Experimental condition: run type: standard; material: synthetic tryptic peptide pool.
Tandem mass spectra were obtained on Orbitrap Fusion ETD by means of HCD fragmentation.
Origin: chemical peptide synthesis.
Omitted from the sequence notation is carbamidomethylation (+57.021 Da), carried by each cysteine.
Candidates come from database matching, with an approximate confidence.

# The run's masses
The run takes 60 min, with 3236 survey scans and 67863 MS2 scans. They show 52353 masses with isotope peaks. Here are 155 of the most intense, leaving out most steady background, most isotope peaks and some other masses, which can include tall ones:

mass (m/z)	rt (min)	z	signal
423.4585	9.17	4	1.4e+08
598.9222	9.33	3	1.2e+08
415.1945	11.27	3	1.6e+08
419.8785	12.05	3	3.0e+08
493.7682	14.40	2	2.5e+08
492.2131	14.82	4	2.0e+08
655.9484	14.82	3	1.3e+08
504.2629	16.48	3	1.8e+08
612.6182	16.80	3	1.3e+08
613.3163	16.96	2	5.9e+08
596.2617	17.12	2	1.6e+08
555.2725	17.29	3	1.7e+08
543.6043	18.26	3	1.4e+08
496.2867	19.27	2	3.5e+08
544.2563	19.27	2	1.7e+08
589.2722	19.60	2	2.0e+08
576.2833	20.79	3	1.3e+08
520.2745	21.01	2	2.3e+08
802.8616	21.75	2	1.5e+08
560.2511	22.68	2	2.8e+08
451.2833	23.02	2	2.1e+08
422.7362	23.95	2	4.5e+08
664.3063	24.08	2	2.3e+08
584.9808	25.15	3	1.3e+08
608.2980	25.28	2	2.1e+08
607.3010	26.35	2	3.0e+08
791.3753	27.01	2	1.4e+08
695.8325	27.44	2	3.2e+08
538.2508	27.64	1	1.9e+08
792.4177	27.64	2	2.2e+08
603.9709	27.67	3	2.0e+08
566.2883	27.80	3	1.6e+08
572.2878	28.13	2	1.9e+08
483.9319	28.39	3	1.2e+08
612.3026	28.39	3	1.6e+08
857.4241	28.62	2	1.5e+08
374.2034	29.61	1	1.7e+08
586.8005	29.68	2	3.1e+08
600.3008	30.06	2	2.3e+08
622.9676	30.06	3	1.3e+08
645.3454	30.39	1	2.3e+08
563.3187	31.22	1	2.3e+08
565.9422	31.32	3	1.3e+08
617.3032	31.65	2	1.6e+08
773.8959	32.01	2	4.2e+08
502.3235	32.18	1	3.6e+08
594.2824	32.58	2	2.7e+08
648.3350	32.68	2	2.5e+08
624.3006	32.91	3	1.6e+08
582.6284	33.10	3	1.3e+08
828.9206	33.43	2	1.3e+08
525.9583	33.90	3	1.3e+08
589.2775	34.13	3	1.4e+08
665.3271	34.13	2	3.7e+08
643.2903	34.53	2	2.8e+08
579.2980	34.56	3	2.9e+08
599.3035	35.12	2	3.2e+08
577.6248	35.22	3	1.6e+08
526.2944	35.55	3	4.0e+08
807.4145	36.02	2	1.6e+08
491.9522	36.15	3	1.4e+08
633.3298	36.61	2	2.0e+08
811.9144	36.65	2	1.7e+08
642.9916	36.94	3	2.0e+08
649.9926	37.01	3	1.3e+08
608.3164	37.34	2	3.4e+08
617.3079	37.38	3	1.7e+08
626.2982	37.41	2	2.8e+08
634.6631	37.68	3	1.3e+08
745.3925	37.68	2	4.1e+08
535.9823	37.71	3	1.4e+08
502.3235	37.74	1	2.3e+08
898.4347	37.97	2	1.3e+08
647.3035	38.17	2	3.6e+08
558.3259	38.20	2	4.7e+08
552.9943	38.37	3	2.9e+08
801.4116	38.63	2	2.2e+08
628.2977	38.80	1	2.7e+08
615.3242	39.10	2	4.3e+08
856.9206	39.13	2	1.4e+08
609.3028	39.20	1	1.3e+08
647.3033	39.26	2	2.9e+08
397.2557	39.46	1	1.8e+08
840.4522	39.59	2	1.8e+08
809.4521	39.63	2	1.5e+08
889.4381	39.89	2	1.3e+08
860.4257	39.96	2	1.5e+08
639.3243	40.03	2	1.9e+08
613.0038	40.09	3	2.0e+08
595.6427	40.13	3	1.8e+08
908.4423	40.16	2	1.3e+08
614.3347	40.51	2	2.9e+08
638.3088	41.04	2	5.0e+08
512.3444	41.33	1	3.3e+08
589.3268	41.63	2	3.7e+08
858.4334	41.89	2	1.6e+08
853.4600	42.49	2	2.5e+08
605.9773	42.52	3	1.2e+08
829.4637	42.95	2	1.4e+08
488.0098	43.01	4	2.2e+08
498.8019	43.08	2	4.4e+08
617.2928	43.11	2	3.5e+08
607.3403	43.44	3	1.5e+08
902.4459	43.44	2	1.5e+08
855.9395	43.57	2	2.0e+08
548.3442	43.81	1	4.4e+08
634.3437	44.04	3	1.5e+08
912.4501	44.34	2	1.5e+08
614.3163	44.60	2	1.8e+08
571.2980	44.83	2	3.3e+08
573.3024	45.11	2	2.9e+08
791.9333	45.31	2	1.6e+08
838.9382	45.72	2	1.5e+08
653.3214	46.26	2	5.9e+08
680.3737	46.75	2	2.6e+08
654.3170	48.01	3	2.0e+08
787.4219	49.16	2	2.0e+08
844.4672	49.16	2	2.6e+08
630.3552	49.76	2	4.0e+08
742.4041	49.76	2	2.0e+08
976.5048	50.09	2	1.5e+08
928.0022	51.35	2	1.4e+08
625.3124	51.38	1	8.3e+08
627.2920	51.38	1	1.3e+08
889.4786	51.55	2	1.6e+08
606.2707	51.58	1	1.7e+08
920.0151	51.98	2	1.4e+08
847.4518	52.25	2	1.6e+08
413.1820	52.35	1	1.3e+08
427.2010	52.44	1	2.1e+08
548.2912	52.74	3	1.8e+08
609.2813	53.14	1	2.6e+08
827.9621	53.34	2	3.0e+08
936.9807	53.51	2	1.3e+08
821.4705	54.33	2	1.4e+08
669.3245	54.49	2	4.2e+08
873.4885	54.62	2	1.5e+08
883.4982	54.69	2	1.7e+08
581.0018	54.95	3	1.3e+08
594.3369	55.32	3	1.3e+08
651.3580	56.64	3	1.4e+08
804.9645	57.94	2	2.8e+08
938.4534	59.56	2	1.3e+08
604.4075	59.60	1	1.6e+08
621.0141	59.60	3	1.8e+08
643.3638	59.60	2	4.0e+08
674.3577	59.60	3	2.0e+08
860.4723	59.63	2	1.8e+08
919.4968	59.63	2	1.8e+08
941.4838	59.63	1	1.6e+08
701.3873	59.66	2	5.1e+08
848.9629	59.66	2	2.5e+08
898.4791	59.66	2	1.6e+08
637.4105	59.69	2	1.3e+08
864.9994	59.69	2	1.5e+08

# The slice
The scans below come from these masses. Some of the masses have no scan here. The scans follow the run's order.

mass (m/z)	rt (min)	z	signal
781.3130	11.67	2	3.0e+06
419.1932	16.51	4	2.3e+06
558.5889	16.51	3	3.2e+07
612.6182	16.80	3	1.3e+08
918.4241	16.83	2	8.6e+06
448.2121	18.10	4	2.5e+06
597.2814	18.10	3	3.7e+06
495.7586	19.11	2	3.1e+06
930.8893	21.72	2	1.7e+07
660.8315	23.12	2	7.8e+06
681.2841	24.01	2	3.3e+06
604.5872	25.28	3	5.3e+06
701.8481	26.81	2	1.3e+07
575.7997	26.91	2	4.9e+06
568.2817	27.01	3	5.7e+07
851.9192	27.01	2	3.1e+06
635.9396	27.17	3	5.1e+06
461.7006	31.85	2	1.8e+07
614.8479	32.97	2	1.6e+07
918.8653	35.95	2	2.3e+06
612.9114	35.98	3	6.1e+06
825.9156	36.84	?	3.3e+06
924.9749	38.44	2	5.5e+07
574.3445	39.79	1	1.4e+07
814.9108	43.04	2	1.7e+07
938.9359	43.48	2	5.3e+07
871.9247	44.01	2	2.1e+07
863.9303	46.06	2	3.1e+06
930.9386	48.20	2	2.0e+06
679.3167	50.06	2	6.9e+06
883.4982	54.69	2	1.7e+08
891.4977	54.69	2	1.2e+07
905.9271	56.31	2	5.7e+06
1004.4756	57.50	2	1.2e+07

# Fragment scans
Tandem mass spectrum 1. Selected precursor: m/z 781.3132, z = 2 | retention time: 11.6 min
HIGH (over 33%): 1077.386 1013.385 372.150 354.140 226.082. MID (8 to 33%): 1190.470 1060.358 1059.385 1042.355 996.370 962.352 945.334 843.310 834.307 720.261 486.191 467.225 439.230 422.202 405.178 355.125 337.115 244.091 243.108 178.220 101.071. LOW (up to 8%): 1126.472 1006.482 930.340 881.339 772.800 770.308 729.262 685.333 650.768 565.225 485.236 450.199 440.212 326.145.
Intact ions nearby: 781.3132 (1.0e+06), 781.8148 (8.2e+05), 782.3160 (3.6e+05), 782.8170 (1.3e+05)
Peak annotations:
486.191 y4+
720.261 y6+ +SM[Oxidation]
834.307 y7+ +N
962.352 y8+ +Q
1077.386 y9+ +D
1190.470 y10+ +I
244.091 b2+ +EN
372.150 b3+ +Q
485.236 b4+ +I
770.308 y7-CH4SO+
945.334 y8-NH3+
1013.385 y9-CH4SO+
1060.358 y9-NH3+
1126.472 y10-CH4SO+
650.768 y11-H2O++
226.082 b2-H2O+
354.140 b3-H2O+
355.125 b3-NH3+
467.225 b4-H2O+
772.800 precursor-NH3++
243.108 int NQ
101.071 imm. Q
Peptide call: ENQIDQNSM[Oxidation]HNSE
Confidence: 0.99

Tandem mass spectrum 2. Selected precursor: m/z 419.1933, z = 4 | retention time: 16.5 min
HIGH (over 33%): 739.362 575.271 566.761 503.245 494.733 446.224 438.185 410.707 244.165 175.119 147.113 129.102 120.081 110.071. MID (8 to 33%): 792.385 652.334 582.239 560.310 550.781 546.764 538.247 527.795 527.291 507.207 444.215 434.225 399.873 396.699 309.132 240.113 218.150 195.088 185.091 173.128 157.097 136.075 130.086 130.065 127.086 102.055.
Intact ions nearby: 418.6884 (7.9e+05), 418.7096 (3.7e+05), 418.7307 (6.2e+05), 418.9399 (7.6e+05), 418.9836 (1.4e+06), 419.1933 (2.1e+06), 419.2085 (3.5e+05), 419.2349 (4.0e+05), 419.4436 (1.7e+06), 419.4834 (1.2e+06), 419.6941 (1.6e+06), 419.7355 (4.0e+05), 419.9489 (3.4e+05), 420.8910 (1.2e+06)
Peak annotations:
175.119 y1+ +R
444.215 y4+ +GPD
410.707 y7++ +GYR
446.224 y8++ +A
503.245 y9++ +N
546.764 y10++ +S
575.271 y11++ +G
195.088 b2+ +HG
438.185 b4+ +WG
582.239 b6+ +SG
494.733 y9-NH3++
538.247 y10-NH3++
566.761 y11-NH3++
507.207 b5-H2O+
110.071 imm. H
136.075 imm. Y
Peptide call: HGWGSGSNAGYRGPDR
Confidence: 0.99

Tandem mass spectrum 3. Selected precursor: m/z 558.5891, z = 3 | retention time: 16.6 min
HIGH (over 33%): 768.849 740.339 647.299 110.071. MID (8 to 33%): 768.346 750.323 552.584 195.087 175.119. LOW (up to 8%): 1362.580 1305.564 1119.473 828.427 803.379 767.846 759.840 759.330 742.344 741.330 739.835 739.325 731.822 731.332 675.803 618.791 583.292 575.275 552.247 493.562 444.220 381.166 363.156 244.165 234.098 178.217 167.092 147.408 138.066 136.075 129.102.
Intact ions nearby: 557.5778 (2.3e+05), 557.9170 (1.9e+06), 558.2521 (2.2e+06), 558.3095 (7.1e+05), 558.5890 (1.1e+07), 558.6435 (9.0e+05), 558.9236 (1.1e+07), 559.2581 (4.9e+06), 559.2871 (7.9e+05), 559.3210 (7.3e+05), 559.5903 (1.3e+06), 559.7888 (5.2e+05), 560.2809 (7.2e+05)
The same neutral mass as scan 2, at another charge and at about the same time. Shared peaks include that scan's b2+, y1+, y4+ and y11++.
Peak annotations:
175.119 y1+ +R
444.220 y4+ +GPD
575.275 y11++
618.791 y12++ +S
647.299 y13++ +G
740.339 y14++ +W
768.849 y15++ +G
195.087 b2+ +HG
381.166 b3+ +W
750.323 b15++
583.292 y5-NH3+
803.379 y7-NH3+
731.332 y14-H2O++
731.822 y14-NH3++
759.840 y15-H2O++
363.156 b3-H2O+
167.092 a2+
552.584 precursor-H2O+++
110.071 imm. H
136.075 imm. Y
Peptide call: HGWGSGSNAGYRGPDR
Confidence: 0.90

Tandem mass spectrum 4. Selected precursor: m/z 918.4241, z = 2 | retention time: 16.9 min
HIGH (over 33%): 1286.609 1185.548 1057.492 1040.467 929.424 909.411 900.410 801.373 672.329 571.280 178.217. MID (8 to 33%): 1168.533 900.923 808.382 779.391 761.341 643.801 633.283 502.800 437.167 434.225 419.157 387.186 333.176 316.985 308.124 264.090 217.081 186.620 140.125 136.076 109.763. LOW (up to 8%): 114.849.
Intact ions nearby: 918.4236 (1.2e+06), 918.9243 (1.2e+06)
Peak annotations:
333.176 y3+ +GEK
434.225 y4+ +T
571.280 y5+ +H
672.329 y6+ +T
801.373 y7+ +E
929.424 y8+ +Q
1057.492 y9+ +Q
1185.548 y10+ +Q
1286.609 y11+ +T
643.801 y11++
808.382 y14++ +SEL
308.124 b3+ +YGS
437.167 b4+ +E
1040.467 y9-NH3+
1168.533 y10-NH3+
419.157 b4-H2O+
633.283 b6-H2O+
761.341 b7-H2O+
909.411 precursor-H2O++
217.081 int SE
387.186 int GSEL
136.076 imm. Y
Peptide call: YGSELTQQQETHTGEK
Confidence: 0.99

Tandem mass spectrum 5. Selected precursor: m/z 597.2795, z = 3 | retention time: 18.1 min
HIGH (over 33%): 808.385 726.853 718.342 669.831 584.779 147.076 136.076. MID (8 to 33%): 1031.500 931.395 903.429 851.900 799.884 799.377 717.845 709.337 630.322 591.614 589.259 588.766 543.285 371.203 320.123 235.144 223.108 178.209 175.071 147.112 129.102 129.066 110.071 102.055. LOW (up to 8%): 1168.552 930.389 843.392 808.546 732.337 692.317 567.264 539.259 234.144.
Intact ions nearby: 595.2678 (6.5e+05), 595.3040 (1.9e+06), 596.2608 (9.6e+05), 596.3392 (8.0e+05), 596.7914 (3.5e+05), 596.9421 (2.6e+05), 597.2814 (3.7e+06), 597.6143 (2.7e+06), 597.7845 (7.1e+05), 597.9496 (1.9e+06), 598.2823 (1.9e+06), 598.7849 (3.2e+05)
Peak annotations:
147.112 y1+ +K
234.144 y2+ +S
371.203 y3+ +H
543.285 y5+ +AT
630.322 y6+ +S
903.429 y8+ +CL
1031.500 y9+ +Q
1168.552 y10+ +H
584.779 y10++
669.831 y12++ +GL
726.853 y13++ +N
808.385 y14++ +Y
539.259 y14+++
851.900 y15++ +S
175.071 b2+ +SS
129.102 y1-H2O+
717.845 y13-H2O++
718.342 y13-NH3++
799.377 y14-H2O++
843.392 y15-NH3++
320.123 b3-H2O+
147.076 a2+
110.071 imm. H
136.076 imm. Y
Peptide call: SSYNGLHQCLSATHSK
Confidence: 0.99

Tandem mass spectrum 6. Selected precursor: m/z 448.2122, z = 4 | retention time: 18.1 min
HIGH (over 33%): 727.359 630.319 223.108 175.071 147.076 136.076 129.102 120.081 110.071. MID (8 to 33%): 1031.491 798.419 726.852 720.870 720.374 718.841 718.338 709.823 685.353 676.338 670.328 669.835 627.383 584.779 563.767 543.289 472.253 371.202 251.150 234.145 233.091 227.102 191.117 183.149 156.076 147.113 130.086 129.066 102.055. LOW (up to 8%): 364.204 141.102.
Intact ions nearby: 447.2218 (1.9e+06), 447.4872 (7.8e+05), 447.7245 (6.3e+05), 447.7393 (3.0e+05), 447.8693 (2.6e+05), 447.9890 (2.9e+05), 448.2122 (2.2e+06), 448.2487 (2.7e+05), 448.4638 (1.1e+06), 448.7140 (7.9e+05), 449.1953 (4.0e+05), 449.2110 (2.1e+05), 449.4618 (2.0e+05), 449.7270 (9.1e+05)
Same neutral mass as scan 5, in a different charge state and at about the same time. Shared peaks include scan 5's y2+, y3+, y5+, y6+, y9+, y10++, y12++ and y13++.
Peak annotations:
147.113 y1+ +K
234.145 y2+ +S
371.202 y3+ +H
472.253 y4+ +T
543.289 y5+ +A
630.319 y6+ +S
1031.491 y9+ +QCL
584.779 y10++ +H
669.835 y12++ +GL
726.852 y13++ +N
175.071 b2+ +SS
129.102 y1-H2O+
130.086 y1-NH3+
718.338 y13-NH3++
147.076 a2+
251.150 int LH
110.071 imm. H
136.076 imm. Y
670.328 y12++ iso1
718.841 y13-NH3++ iso1
727.359 y13++ iso1
Peptide call: SSYNGLHQCLSATHSK
Confidence: 0.99

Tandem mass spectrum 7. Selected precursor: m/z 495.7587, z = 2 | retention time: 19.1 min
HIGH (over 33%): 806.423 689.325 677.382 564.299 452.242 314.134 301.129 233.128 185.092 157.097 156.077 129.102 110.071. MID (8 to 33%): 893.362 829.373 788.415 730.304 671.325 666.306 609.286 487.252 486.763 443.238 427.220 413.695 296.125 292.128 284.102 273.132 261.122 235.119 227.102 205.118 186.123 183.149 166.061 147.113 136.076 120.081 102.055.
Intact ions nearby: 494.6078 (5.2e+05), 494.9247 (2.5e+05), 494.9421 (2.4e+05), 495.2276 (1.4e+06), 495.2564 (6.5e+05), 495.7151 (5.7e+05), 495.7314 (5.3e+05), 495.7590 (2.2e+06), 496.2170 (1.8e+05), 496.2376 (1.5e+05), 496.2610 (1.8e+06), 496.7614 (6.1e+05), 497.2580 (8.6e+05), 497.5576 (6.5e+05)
Peak annotations:
205.118 y2+ +SV
564.299 y6+
677.382 y7+ +L
806.423 y8+ +E
452.242 y9++ +P
185.092 b2+ +SP
314.134 b3+ +E
427.220 b4+ +L
788.415 y8-H2O+
443.238 y9-H2O++
296.125 b3-H2O+
157.097 a2+
186.123 int GK
227.102 int PE
102.055 imm. E
Peptide call: SPELGKSSSV
Confidence: 0.99

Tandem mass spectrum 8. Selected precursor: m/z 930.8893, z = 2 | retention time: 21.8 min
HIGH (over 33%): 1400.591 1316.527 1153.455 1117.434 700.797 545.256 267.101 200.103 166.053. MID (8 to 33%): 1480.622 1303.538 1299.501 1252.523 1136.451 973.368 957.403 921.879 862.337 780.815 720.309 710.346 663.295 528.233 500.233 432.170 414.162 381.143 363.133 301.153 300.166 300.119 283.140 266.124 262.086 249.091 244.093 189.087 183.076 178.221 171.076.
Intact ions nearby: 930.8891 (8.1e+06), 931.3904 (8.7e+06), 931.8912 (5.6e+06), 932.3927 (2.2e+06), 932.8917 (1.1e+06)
Peak annotations:
710.346 y6+
957.403 y8+ +SC
1117.434 y9+ +C
1303.538 y11+ +SV
1400.591 y12+ +P
700.797 y12++
780.815 y13++ +C
200.103 b2+ +AQ
301.153 b3+ +T
183.076 b2-NH3+
283.140 b3-H2O+
921.879 precursor-H2O++
Peptide call: AQTCPSVCSCSNQFSK
Confidence: 0.90

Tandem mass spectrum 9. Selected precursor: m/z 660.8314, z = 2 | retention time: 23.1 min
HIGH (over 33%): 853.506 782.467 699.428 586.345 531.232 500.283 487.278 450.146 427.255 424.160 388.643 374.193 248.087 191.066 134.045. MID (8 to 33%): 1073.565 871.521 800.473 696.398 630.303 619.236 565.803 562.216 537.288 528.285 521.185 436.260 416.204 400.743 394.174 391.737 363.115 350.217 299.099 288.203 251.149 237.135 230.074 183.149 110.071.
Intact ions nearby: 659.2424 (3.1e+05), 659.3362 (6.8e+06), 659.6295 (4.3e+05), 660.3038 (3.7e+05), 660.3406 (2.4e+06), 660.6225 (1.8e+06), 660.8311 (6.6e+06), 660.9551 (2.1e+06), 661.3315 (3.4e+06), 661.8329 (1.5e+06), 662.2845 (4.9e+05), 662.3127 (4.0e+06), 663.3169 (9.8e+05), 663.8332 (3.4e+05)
Peak annotations:
134.045 y1+ +D
191.066 y2+ +G
248.087 y3+ +G
363.115 y4+ +D
450.146 y5+ +S
521.185 y6+ +A
237.135 b2+ +VH
374.193 b3+ +H
487.278 b4+ +L
586.345 b5+ +V
699.428 b6+ +L
350.217 b6++
800.473 b7+ +T
400.743 b7++
871.521 b8+ +A
436.260 b8++
1073.565 b10+ +SD
537.288 b10++
565.803 b11++ +G
230.074 y3-H2O+
782.467 b7-H2O+
391.737 b7-H2O++
853.506 b8-H2O+
427.255 b8-H2O++
528.285 b10-H2O++
251.149 int HL
110.071 imm. H
Peptide call: VHHLVLTASDGGD
Confidence: 0.99

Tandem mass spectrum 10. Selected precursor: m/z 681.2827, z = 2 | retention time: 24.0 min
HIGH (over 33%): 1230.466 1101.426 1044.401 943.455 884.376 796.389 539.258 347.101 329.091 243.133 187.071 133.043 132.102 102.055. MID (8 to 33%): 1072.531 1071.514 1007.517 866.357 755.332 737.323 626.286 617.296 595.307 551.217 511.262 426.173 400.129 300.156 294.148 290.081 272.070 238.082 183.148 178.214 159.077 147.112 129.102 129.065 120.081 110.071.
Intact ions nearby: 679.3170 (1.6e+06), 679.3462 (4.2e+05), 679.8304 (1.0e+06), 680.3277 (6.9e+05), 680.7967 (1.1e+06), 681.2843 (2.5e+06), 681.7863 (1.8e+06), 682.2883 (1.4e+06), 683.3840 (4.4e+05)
Peak annotations:
132.102 y1+ +L
426.173 b4+
539.258 b5+ +L
626.286 b6+ +S
755.332 b7+ +E
884.376 b8+ +E
1044.401 b9+ +C
1101.426 b10+ +G
551.217 b10++
1230.466 b11+ +E
243.133 y2-H2O+
300.156 y3-H2O+
737.323 b7-H2O+
866.357 b8-H2O+
511.262 a5+
159.077 int GE-CO
187.071 int GE
272.070 int EC-H2O
290.081 int EC
329.091 int ECG-H2O
347.101 int ECG
102.055 imm. E
110.071 imm. H
133.043 imm. C(cam)
Peptide call: SNSHLSEECGEL
Confidence: 0.99

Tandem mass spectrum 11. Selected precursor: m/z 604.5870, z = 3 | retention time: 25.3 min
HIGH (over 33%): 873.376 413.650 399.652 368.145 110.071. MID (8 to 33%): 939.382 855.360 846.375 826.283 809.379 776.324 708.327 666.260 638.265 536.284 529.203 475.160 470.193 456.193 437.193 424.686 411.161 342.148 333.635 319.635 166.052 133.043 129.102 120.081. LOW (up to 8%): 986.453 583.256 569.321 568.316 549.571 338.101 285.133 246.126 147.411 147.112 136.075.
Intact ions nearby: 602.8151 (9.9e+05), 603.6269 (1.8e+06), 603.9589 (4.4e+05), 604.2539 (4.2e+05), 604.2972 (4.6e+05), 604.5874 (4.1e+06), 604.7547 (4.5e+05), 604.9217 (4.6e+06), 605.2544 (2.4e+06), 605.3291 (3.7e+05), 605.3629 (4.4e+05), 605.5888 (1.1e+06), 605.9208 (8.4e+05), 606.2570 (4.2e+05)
Peak annotations:
166.052 y1+ +M[Oxidation]
338.101 y3+ +GD
475.160 y4+ +H
776.324 y7+ +STI
873.376 y8+ +P
437.193 y8++
986.453 y9+ +L
285.133 b2+ +HF
529.203 b4+ +DE
666.260 b5+ +H
333.635 b5++
826.283 b6+ +C
413.650 b6++
939.382 b7+ +L
470.193 b7++
411.161 y4-CH4SO+
809.379 y8-CH4SO+
855.360 y8-H2O+
638.265 a5+
583.256 precursor-CH4SO+++
536.284 int PSTIH
110.071 imm. H
120.081 imm. F
133.043 imm. C(cam)
Peptide call: HFDEHCLPSTIHGDM[Oxidation]
Confidence: 0.99

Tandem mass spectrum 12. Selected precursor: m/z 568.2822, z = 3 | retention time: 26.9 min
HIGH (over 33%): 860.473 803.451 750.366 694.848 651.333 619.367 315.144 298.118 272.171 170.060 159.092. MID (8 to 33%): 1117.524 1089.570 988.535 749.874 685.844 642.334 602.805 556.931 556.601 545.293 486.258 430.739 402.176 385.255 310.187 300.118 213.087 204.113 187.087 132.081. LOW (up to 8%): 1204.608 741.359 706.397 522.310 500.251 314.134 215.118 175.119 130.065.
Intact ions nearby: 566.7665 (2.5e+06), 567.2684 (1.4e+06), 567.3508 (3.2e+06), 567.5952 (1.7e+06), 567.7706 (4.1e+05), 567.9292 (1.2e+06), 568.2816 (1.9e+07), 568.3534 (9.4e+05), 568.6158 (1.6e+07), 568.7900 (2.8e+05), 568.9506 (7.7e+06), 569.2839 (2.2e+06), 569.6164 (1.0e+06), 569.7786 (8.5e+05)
Peak annotations:
175.119 y1+ +R
272.171 y2+ +P
385.255 y3+ +L
522.310 y4+ +H
619.367 y5+ +P
310.187 y5++
706.397 y6+ +S
803.451 y7+ +P
860.473 y8+ +G
430.739 y8++
988.535 y9+ +Q
1089.570 y10+ +T
545.293 y10++
1204.608 y11+ +D
602.805 y11++
651.333 y12++ +P
694.848 y13++ +S
315.144 b2+ +WQ
402.176 b3+ +S
486.258 y9-NH3++
642.334 y12-H2O++
685.844 y13-H2O++
749.874 y14-H2O++
750.366 y14-NH3++
298.118 b2-NH3+
213.087 int PD
300.118 int SPD
314.134 int PDT
159.092 imm. W
Peptide call: WQSPDTQGPSPHLPR
Confidence: 0.99

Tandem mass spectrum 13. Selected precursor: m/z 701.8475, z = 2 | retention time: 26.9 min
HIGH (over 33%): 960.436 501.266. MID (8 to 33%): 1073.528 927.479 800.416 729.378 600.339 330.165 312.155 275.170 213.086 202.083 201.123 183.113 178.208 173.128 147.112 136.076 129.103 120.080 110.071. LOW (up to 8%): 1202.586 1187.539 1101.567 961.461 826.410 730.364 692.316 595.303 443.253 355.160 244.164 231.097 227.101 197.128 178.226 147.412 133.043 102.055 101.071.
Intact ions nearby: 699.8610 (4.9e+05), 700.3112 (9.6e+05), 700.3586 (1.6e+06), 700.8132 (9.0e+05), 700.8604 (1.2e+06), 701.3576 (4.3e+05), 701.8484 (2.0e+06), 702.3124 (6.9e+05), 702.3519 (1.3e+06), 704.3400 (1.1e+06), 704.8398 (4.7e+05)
Peak annotations:
147.112 y1+ +K
275.170 y2+ +Q
501.266 y4+ +PE
600.339 y5+ +V
729.378 y6+ +E
800.416 y7+ +A
960.436 y8+ +C
1073.528 y9+ +L
1202.586 y10+ +E
201.123 b2+ +VT
330.165 b3+ +E
443.253 b4+ +L
129.103 y1-H2O+
183.113 b2-H2O+
312.155 b3-H2O+
173.128 a2+
197.128 int VP
213.086 int TE-H2O
227.101 int PE
231.097 int TE
355.160 int PEQ
101.071 imm. Q
102.055 imm. E
133.043 imm. C(cam)
Peptide call: VTELCAEVPEQK
Confidence: 0.99

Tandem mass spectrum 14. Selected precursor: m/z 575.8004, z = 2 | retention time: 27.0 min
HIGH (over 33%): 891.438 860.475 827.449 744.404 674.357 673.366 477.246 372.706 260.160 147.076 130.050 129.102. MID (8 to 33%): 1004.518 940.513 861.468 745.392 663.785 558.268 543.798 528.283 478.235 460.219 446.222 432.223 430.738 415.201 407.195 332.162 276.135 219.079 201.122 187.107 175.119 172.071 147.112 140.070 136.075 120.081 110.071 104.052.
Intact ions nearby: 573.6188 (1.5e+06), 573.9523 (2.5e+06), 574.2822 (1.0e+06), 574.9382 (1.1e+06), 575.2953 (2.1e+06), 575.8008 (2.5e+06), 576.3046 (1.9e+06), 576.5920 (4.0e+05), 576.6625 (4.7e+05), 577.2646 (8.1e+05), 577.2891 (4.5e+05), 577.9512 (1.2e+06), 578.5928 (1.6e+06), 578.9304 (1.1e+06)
Peak annotations:
147.076 y1+ +Q
260.160 y2+ +L
407.195 y3+ +M[Oxidation]
478.235 y4+ +A
674.357 y6+ +PV
745.392 y7+ +A
477.246 b4+
673.366 b6+ +PV
744.404 b7+ +A
372.706 b7++
891.438 b8+ +M[Oxidation]
446.222 b8++
1004.518 b9+ +L
130.050 y1-NH3+
460.219 b4-NH3+
827.449 b8-CH4SO+
940.513 b9-CH4SO+
543.798 precursor-CH4SO++
219.079 int AM[Oxidation]
332.162 int YAP
415.201 int PVAM[Oxidation]
528.283 int PVAM[Oxidation]L
104.052 imm. M
136.075 imm. Y
Peptide call: KNYAPVAM[Oxidation]LQ
Confidence: 0.99

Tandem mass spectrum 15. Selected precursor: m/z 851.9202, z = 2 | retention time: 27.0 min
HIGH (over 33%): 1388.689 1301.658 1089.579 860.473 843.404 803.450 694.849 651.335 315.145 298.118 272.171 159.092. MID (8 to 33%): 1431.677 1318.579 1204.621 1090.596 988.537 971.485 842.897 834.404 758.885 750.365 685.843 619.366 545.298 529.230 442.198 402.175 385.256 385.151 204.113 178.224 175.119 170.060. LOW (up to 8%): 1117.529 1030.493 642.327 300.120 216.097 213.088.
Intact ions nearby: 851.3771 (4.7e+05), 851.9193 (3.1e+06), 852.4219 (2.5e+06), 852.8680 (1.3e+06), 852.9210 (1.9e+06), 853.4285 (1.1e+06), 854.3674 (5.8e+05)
Same neutral mass as scan 12, at another charge and at about the same time. The peaks in common include scan 12's y5+, y7+, y8+, y9+, y10+, y10++, y12++ and y13++.
Peak annotations:
175.119 y1+ +R
272.171 y2+ +P
385.256 y3+ +L
619.366 y5+ +PH
803.450 y7+ +PS
860.473 y8+ +G
988.537 y9+ +Q
1089.579 y10+ +T
545.298 y10++
1301.658 y12+ +PD
651.335 y12++
1388.689 y13+ +S
694.849 y13++
758.885 y14++ +Q
315.145 b2+ +WQ
402.175 b3+ +S
1318.579 b12+
642.327 y12-H2O++
685.843 y13-H2O++
750.365 y14-NH3++
298.118 b2-NH3+
385.151 b3-NH3+
843.404 precursor-NH3++
213.088 int PD
216.097 int QS
300.120 int SPD
442.198 int PDTQ
159.092 imm. W
1090.596 y10+ iso1
Peptide call: WQSPDTQGPSPHLPR
Confidence: 0.99

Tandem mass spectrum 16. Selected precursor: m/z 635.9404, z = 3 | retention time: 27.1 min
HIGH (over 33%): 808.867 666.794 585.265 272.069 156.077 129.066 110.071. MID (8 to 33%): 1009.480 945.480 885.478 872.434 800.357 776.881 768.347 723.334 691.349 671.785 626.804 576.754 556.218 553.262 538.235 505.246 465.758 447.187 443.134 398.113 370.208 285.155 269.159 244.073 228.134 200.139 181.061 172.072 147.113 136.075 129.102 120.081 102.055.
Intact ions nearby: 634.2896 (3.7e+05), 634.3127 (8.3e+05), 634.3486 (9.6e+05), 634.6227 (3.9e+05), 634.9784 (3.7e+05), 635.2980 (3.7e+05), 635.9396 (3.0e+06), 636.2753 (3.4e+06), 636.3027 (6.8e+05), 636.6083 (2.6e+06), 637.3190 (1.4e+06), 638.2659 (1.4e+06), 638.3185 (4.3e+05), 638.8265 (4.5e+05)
Peak annotations:
156.077 y1+ +H
269.159 y2+ +L
370.208 y3+ +T
872.434 y7+
1009.480 y8+ +H
505.246 y8++
585.265 y9++ +C
666.794 y10++ +Y
723.334 y11++ +L
808.867 y13++ +GN
945.480 y8-CH4SO+
553.262 y9-CH4SO++
576.754 y9-NH3++
800.357 y13-NH3++
272.069 b2-H2O+
443.134 b4-H2O+
556.218 b5-H2O+
102.055 a1+
172.072 int GN
200.139 int NL-CO
228.134 int NL
285.155 int GNL
110.071 imm. H
136.075 imm. Y
Peptide call: ECGNLYCHNM[Oxidation]QLTLH
Confidence: 0.99

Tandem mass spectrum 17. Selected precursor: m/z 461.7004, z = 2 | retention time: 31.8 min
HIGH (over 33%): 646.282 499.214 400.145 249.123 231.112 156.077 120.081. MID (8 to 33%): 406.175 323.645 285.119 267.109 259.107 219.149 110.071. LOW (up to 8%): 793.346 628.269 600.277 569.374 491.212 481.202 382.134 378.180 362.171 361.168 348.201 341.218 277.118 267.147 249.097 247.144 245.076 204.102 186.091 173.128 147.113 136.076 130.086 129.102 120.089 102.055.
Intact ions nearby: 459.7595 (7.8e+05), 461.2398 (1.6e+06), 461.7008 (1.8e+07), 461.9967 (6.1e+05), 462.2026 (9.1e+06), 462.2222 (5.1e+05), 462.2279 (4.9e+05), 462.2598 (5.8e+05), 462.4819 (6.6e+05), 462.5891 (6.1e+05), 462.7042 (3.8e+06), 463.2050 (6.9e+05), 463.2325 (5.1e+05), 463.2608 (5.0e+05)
Peak annotations:
156.077 y1+ +H
285.119 y2+ +E
400.145 y3+ +D
499.214 y4+ +V
646.282 y5+ +F
323.645 y5++
793.346 y6+ +F
277.118 b2+ +EF
267.109 y2-H2O+
382.134 y3-H2O+
481.202 y4-H2O+
628.269 y5-H2O+
259.107 b2-H2O+
406.175 b3-H2O+
102.055 a1+
249.123 a2+
219.149 int FV-CO
245.076 int DE
247.144 int FV
362.171 int FVD
491.212 int FVDE
110.071 imm. H
120.081 imm. F
Peptide call: EFFVDEH
Confidence: 0.99

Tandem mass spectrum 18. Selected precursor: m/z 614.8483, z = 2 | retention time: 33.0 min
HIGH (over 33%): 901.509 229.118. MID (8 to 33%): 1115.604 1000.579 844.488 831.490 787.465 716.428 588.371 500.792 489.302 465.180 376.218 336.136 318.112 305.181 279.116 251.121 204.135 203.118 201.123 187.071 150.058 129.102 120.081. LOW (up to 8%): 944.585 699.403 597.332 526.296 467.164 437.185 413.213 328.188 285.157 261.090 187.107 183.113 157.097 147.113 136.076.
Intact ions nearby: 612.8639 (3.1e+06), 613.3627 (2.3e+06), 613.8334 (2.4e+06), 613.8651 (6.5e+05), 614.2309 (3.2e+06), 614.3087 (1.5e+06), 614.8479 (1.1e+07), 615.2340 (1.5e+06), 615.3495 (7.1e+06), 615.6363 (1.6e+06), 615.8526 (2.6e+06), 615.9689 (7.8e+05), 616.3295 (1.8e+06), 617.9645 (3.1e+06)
Peak annotations:
147.113 y1+ +K
204.135 y2+ +G
305.181 y3+ +T
376.218 y4+ +A
489.302 y5+ +L
588.371 y6+ +V
716.428 y7+ +Q
787.465 y8+ +A
844.488 y9+ +G
901.509 y10+ +G
1000.579 y11+ +V
500.792 y11++
1115.604 y12+ +D
229.118 b2+ +LD
328.188 b3+ +V
129.102 y1-H2O+
187.107 y2-NH3+
699.403 y7-NH3+
201.123 a2+
157.097 int VG
285.157 int VGGA
Peptide call: LDVGGAQVLATGK
Confidence: 0.99

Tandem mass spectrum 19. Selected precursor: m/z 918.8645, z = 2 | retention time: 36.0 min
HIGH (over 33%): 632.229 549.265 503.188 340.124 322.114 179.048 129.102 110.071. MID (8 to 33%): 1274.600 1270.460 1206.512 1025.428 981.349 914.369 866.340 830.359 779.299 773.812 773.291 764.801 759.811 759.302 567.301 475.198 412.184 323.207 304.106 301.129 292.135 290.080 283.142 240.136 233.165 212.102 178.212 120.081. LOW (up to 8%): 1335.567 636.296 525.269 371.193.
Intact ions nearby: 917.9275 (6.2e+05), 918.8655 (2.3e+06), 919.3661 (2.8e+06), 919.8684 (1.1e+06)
Peak annotations:
179.048 y1+ +C
292.135 y2+ +L
567.301 y4+ +KF
340.124 b3+ +DSH
503.188 b4+ +Y
632.229 b5+ +E
779.299 b6+ +F
866.340 b7+ +S
981.349 b8+ +D
1270.460 b10+ +CE
773.291 b12++ +KF
322.114 b3-H2O+
764.801 b12-NH3++
475.198 a4+
290.080 int CE
301.129 int HY
110.071 imm. H
120.081 imm. F
Peptide call: DSHYEFSDCEKFLC
Confidence: 0.99

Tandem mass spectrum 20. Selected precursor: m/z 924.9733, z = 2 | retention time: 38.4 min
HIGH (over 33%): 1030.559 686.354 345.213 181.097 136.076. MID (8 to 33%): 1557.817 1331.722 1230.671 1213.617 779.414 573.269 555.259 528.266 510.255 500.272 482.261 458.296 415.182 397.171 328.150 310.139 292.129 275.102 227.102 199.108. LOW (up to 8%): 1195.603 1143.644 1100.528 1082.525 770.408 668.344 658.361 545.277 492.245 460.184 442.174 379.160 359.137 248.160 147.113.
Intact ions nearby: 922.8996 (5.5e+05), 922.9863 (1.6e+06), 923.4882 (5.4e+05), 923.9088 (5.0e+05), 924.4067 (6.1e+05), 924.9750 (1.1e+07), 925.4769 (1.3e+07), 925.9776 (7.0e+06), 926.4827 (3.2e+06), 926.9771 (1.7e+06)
Peak annotations:
147.113 y1+ +K
248.160 y2+ +T
345.213 y3+ +P
458.296 y4+ +I
1030.559 y9+
1143.644 y10+ +I
1230.671 y11+ +S
1331.722 y12+ +T
1557.817 y14+ +PE
779.414 y14++
292.129 b2+ +YQ
770.408 y14-H2O++
275.102 b2-NH3+
181.097 int PT-H2O
199.108 int PT
227.102 int PE
310.139 int PET-H2O
328.150 int PET
359.137 int PCT
415.182 int PETS
460.184 int PCTT
528.266 int PETSI
573.269 int PCTTL
686.354 int PCTTLI
136.076 imm. Y
Peptide call: YQPETSIPCTTLIPTK
Confidence: 0.99

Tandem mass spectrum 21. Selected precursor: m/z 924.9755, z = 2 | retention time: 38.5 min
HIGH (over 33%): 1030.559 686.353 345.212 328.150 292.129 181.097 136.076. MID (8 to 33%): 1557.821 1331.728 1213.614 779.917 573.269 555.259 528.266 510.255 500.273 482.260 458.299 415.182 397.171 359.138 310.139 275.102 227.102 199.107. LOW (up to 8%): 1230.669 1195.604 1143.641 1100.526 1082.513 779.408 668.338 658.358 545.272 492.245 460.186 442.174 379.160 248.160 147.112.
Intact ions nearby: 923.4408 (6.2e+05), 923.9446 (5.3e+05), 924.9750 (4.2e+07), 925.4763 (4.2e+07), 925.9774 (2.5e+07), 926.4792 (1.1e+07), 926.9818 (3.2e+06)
The same precursor as scan 20 and at about the same time. Recurring here: that scan's y3+, y4+, y9+, y10+, y11+, y12+, y14+ and y14++.
Peak annotations:
147.112 y1+ +K
248.160 y2+ +T
345.212 y3+ +P
458.299 y4+ +I
1030.559 y9+
1143.641 y10+ +I
1230.669 y11+ +S
1331.728 y12+ +T
1557.821 y14+ +PE
779.408 y14++
292.129 b2+ +YQ
275.102 b2-NH3+
181.097 int PT-H2O
199.107 int PT
227.102 int PE
310.139 int PET-H2O
328.150 int PET
359.138 int PCT
415.182 int PETS
460.186 int PCTT
528.266 int PETSI
573.269 int PCTTL
686.353 int PCTTLI
136.076 imm. Y
779.917 y14++ iso1
Peptide call: YQPETSIPCTTLIPTK
Confidence: 0.99

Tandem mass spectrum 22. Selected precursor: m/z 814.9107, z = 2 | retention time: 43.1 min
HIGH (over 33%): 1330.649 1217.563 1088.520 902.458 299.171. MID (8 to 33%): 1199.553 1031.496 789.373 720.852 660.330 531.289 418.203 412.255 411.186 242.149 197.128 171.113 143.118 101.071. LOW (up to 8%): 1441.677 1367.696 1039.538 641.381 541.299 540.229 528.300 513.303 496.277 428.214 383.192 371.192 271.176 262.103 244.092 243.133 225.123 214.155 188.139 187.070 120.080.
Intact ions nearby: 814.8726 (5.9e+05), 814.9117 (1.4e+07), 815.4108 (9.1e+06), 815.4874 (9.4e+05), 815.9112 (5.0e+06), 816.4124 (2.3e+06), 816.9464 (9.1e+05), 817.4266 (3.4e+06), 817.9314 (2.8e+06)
Peak annotations:
262.103 y2+ +QD
418.203 y3+ +R
531.289 y4+ +L
660.330 y5+ +E
789.373 y6+ +E
902.458 y7+ +L
1031.496 y8+ +E
1088.520 y9+ +G
1217.563 y10+ +E
1330.649 y11+ +L
171.113 b2+ +GL
299.171 b3+ +Q
412.255 b4+ +L
541.299 b5+ +E
244.092 y2-H2O+
1199.553 y10-H2O+
1441.677 y12-NH3+
720.852 y12-H2O++
143.118 a2+
271.176 a3+
513.303 a5+
187.070 int EG
214.155 int LQ-CO
225.123 int LE-H2O
242.149 int LQ
243.133 int LE
371.192 int QLE
428.214 int QLEG
101.071 imm. Q
Peptide call: GLQLEGELEELRQD
Confidence: 0.99

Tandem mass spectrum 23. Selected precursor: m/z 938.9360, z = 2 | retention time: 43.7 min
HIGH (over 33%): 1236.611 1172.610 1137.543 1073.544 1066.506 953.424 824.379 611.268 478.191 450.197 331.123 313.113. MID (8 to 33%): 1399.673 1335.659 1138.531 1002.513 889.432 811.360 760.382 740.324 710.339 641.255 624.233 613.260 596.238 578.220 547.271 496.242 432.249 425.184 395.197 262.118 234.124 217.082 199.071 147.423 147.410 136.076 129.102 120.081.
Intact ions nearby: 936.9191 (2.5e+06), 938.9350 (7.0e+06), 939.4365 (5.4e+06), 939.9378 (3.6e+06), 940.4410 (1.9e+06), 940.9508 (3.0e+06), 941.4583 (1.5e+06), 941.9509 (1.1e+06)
Peak annotations:
395.197 y3+ +TM[Oxidation]K
496.242 y4+ +T
611.268 y5+ +D
710.339 y6+ +V
824.379 y7+ +N
953.424 y8+ +E
1066.506 y9+ +L
1137.543 y10+ +A
1236.611 y11+ +V
1399.673 y12+ +Y
217.082 b2+ +DT
331.123 b3+ +N
478.191 b4+ +F
641.255 b5+ +Y
740.324 b6+ +V
811.360 b7+ +A
129.102 y1-H2O+
432.249 y4-CH4SO+
547.271 y5-CH4SO+
760.382 y7-CH4SO+
889.432 y8-CH4SO+
1002.513 y9-CH4SO+
1073.544 y10-CH4SO+
1172.610 y11-CH4SO+
1335.659 y12-CH4SO+
199.071 b2-H2O+
313.113 b3-H2O+
624.233 b5-NH3+
450.197 a4+
613.260 a5+
234.124 int NF-CO
262.118 int NF
425.184 int NFY
120.081 imm. F
136.076 imm. Y
1138.531 y10+ iso1
Peptide call: DTNFYVALENVDTTM[Oxidation]K
Confidence: 0.99

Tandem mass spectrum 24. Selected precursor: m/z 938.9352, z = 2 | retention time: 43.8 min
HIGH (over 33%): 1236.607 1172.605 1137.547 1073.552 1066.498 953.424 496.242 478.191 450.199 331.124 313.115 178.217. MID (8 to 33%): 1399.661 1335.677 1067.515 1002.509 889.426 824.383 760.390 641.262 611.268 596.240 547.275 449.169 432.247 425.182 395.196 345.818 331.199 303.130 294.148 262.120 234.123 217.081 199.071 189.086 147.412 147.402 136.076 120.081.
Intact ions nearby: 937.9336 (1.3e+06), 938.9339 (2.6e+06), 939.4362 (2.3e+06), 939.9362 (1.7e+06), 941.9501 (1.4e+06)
Same precursor as scan 23 and at about the same time. Recurring here: scan 23's y4+, y5+, y7+, y8+, y9+, y10+, y11+ and y12+.
Peak annotations:
294.148 y2+ +M[Oxidation]K
395.196 y3+ +T
496.242 y4+ +T
611.268 y5+ +D
824.383 y7+ +NV
953.424 y8+ +E
1066.498 y9+ +L
1137.547 y10+ +A
1236.607 y11+ +V
1399.661 y12+ +Y
217.081 b2+ +DT
331.124 b3+ +N
478.191 b4+ +F
641.262 b5+ +Y
331.199 y3-CH4SO+
432.247 y4-CH4SO+
547.275 y5-CH4SO+
760.390 y7-CH4SO+
889.426 y8-CH4SO+
1002.509 y9-CH4SO+
1073.552 y10-CH4SO+
1172.605 y11-CH4SO+
1335.677 y12-CH4SO+
199.071 b2-H2O+
313.115 b3-H2O+
189.086 a2+
303.130 a3+
450.199 a4+
234.123 int NF-CO
262.120 int NF
425.182 int NFY
120.081 imm. F
136.076 imm. Y
1067.515 y9+ iso1
Peptide call: DTNFYVALENVDTTM[Oxidation]K
Confidence: 0.99

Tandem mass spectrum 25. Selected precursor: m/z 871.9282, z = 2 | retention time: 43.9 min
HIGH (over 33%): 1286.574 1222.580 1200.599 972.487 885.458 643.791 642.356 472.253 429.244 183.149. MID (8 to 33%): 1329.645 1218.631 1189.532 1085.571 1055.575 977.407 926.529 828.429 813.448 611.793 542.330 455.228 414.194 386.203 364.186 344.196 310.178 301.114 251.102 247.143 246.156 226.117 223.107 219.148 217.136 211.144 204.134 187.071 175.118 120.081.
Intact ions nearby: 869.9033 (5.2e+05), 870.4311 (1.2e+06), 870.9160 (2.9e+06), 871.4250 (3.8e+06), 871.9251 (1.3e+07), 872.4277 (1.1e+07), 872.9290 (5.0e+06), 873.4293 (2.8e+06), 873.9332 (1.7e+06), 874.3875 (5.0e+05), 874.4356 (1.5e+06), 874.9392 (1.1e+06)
Peak annotations:
310.178 y2+ +YK
1189.532 y10+
1286.574 y11+ +P
643.791 y11++
247.143 b2+ +FV
344.196 b3+ +P
1222.580 y11-CH4SO+
611.793 y11-CH4SO++
219.148 a2+
120.081 imm. F
Peptide call: FVPLPGSTVM[Oxidation]LCDYK
Confidence: 0.90

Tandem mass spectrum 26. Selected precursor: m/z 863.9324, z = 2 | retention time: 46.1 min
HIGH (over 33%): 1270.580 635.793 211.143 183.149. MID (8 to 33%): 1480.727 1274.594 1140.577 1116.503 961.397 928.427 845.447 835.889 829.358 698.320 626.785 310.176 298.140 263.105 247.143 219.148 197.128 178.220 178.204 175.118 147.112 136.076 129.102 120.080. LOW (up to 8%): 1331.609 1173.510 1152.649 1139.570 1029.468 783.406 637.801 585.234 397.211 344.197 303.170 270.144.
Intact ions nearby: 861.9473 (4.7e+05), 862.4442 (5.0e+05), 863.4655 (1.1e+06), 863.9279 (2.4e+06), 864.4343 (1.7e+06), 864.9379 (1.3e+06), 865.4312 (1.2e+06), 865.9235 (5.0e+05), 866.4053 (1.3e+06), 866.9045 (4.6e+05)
Against scan 25, this peptide measures about 15.99 Da lighter. The peaks in common include that scan's b2+, b3+ and y2+. Moved by the same mass, divided by the ion's charge: scan 25's y11+ to 1270.580, y11++ to 635.793.
Peak annotations:
147.112 y1+ +K
310.176 y2+ +Y
585.234 y4+ +CD
698.320 y5+ +L
829.358 y6+ +M
928.427 y7+ +V
1029.468 y8+ +T
1116.503 y9+ +S
1173.510 y10+ +G
1270.580 y11+ +P
635.793 y11++
1480.727 y13+ +PL
247.143 b2+ +FV
344.197 b3+ +P
129.102 y1-H2O+
626.785 y11-H2O++
219.148 a2+
183.149 int PL-CO
197.128 int VP
211.143 int PL
120.080 imm. F
136.076 imm. Y
Peptide call: FVPLPGSTVMLCDYK
Confidence: 0.99

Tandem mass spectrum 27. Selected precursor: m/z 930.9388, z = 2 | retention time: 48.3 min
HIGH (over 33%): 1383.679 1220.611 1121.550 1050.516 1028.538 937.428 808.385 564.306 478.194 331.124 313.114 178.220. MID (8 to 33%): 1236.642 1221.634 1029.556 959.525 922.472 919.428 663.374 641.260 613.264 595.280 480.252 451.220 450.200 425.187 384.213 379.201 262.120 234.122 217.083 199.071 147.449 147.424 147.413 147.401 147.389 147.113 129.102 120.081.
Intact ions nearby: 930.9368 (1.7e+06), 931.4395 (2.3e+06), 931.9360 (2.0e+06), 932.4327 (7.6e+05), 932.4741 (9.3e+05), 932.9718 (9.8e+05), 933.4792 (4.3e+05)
Relative to scan 24, this peptide measures about 15.99 Da lighter. Shared peaks include scan 24's b2+, b3+, b4+ and b5+. Shifted by that mass: that scan's y3+ to 379.201, y4+ to 480.252, y5+ to 595.280, y7+ to 808.385, y8+ to 937.428.
Peak annotations:
147.113 y1+ +K
379.201 y3+ +TM
480.252 y4+ +T
595.280 y5+ +D
808.385 y7+ +NV
937.428 y8+ +E
1050.516 y9+ +L
1121.550 y10+ +A
1220.611 y11+ +V
1383.679 y12+ +Y
217.083 b2+ +DT
331.124 b3+ +N
478.194 b4+ +F
641.260 b5+ +Y
129.102 y1-H2O+
919.428 y8-H2O+
199.071 b2-H2O+
313.114 b3-H2O+
450.200 a4+
613.264 a5+
234.122 int NF-CO
262.120 int NF
425.187 int NFY
120.081 imm. F
1221.634 y11+ iso1
Peptide call: DTNFYVALENVDTTMK
Confidence: 0.99

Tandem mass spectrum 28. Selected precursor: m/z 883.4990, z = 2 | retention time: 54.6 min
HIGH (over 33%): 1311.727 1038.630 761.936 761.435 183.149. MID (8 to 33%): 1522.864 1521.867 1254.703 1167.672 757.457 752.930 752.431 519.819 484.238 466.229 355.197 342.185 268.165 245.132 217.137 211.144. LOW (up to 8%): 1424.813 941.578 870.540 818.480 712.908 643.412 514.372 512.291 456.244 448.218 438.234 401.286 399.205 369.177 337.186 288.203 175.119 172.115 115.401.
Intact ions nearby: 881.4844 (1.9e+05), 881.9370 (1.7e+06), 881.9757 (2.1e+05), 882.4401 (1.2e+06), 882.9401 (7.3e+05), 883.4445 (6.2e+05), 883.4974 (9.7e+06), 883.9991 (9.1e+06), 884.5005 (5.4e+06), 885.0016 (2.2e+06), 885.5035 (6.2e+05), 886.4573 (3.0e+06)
Peak annotations:
175.119 y1+ +R
288.203 y2+ +L
401.286 y3+ +L
514.372 y4+ +L
643.412 y5+ +E
757.457 y6+ +N
870.540 y7+ +L
941.578 y8+ +A
1038.630 y9+ +P
519.819 y9++
1167.672 y10+ +E
1254.703 y11+ +S
1311.727 y12+ +G
1424.813 y13+ +L
712.908 y13++
1521.867 y14+ +P
761.435 y14++
245.132 b2+ +ML
342.185 b3+ +P
512.291 b5+ +LG
752.431 y14-H2O++
217.137 a2+
183.149 int LP-CO
211.144 int LP
268.165 int PLG
355.197 int PLGS
484.238 int PLGSE
752.930 y14-H2O++ iso1
761.936 y14++ iso1
1522.864 y14+ iso1
Peptide call: MLPLGSEPALNELLLR
Confidence: 0.99

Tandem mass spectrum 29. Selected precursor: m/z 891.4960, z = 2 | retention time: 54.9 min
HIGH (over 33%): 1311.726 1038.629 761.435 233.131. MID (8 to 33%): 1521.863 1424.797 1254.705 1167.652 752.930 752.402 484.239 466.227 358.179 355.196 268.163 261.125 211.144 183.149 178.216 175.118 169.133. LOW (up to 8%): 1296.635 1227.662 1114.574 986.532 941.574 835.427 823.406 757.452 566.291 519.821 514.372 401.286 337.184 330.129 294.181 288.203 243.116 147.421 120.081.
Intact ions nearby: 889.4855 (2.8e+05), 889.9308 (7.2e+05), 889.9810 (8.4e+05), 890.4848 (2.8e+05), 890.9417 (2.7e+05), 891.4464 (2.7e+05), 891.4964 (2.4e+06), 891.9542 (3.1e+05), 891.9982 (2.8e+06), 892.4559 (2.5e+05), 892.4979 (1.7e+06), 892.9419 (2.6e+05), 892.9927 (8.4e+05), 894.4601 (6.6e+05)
Compared with scan 28, this peptide measures about 15.99 Da heavier. Shared peaks include that scan's y8+, y9+, y9++, y11+, y12+, y13+, y14+ and y14++. Moved by the same mass: scan 28's b2+ to 261.125, b3+ to 358.179.
Peak annotations:
175.118 y1+ +R
288.203 y2+ +L
401.286 y3+ +L
514.372 y4+ +L
757.452 y6+ +NE
941.574 y8+ +AL
1038.629 y9+ +P
519.821 y9++
1254.705 y11+ +SE
1311.726 y12+ +G
1424.797 y13+ +L
1521.863 y14+ +P
761.435 y14++
261.125 b2+ +M[Oxidation]L
358.179 b3+ +P
243.116 b2-H2O+
294.181 b3-CH4SO+
823.406 b8-H2O+
233.131 a2+
183.149 int LP-CO
211.144 int LP
268.163 int PLG
355.196 int PLGS
484.239 int PLGSE
Peptide call: M[Oxidation]LPLGSEPALNELLLR
Confidence: 0.99

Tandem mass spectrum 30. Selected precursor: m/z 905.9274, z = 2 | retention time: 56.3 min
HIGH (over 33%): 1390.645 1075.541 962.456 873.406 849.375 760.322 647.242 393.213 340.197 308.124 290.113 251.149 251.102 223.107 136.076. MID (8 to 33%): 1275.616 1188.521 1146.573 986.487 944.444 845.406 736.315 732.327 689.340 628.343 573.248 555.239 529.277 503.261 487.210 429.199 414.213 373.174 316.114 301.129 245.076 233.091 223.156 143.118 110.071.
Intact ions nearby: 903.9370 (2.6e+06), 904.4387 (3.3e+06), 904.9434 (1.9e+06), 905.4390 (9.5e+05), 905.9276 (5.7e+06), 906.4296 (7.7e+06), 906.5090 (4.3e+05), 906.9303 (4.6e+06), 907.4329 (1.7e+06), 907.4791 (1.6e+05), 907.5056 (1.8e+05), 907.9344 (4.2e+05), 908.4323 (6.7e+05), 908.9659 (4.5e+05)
Peak annotations:
340.197 y3+ +HIA
503.261 y4+ +Y
689.340 y5+ +W
1075.541 y8+ +LLC
1146.573 y9+ +A
1275.616 y10+ +E
1390.645 y11+ +D
251.102 b2+ +YS
308.124 b3+ +G
736.315 b7+
233.091 b2-H2O+
290.113 b3-H2O+
223.107 a2+
223.156 int HI-CO
245.076 int DE
251.149 int HI
301.129 int YH
316.114 int DEA
373.174 int SGID
414.213 int YHI
429.199 int IDEA
487.210 int WYH
647.242 int CWYH
110.071 imm. H
136.076 imm. Y
Peptide call: YSGIDEALLCWYHIA
Confidence: 0.99

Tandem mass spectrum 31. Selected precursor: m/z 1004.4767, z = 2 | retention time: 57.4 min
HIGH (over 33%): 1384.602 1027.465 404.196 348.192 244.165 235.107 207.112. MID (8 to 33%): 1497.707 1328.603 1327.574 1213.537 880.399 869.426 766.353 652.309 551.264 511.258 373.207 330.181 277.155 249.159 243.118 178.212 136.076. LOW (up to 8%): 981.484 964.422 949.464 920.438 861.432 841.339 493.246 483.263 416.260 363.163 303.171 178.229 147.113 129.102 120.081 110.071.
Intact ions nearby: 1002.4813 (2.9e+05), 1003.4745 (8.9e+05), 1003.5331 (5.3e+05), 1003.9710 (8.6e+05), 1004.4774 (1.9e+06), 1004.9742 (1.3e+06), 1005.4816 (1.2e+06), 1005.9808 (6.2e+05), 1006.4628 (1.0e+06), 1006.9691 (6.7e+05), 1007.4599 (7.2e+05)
Peak annotations:
147.113 y1+ +K
244.165 y2+ +P
404.196 y3+ +C
551.264 y4+ +F
652.309 y5+ +T
766.353 y6+ +N
880.399 y7+ +N
1027.465 y8+ +F
1213.537 y9+ +W
1327.574 y10+ +N
1384.602 y11+ +G
1497.707 y12+ +L
235.107 b2+ +SF
348.192 b3+ +L
511.258 b4+ +Y
981.484 b8+
129.102 y1-H2O+
330.181 b3-H2O+
493.246 b4-H2O+
207.112 a2+
483.263 a4+
249.159 int LY-CO
277.155 int LY
363.163 int NTF
120.081 imm. F
136.076 imm. Y
Peptide call: SFLYLGNWFNNTFCPK
Confidence: 0.99

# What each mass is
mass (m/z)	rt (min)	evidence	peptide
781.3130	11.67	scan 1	ENQIDQNSM[Oxidation]HNSE
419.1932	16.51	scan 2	HGWGSGSNAGYRGPDR
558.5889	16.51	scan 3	HGWGSGSNAGYRGPDR
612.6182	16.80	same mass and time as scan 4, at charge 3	YGSELTQQQETHTGEK
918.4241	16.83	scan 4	YGSELTQQQETHTGEK
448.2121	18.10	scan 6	SSYNGLHQCLSATHSK
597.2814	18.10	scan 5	SSYNGLHQCLSATHSK
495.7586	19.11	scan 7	SPELGKSSSV
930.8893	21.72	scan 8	AQTCPSVCSCSNQFSK
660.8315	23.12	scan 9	VHHLVLTASDGGD
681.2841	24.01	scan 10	SNSHLSEECGEL
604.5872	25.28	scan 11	HFDEHCLPSTIHGDM[Oxidation]
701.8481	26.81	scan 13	VTELCAEVPEQK
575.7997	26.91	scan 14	KNYAPVAM[Oxidation]LQ
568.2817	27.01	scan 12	WQSPDTQGPSPHLPR
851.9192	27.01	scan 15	WQSPDTQGPSPHLPR
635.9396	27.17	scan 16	ECGNLYCHNM[Oxidation]QLTLH
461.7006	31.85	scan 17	EFFVDEH
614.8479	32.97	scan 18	LDVGGAQVLATGK
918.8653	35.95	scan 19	DSHYEFSDCEKFLC
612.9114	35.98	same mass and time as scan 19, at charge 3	DSHYEFSDCEKFLC
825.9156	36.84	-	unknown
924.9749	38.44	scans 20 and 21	YQPETSIPCTTLIPTK
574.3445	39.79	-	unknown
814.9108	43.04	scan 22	GLQLEGELEELRQD
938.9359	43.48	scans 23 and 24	DTNFYVALENVDTTM[Oxidation]K
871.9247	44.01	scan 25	FVPLPGSTVM[Oxidation]LCDYK
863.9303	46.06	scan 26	FVPLPGSTVMLCDYK
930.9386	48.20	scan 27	DTNFYVALENVDTTMK
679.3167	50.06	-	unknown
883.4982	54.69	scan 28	MLPLGSEPALNELLLR
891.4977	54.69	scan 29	M[Oxidation]LPLGSEPALNELLLR
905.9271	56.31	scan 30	YSGIDEALLCWYHIA
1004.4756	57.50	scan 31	SFLYLGNWFNNTFCPK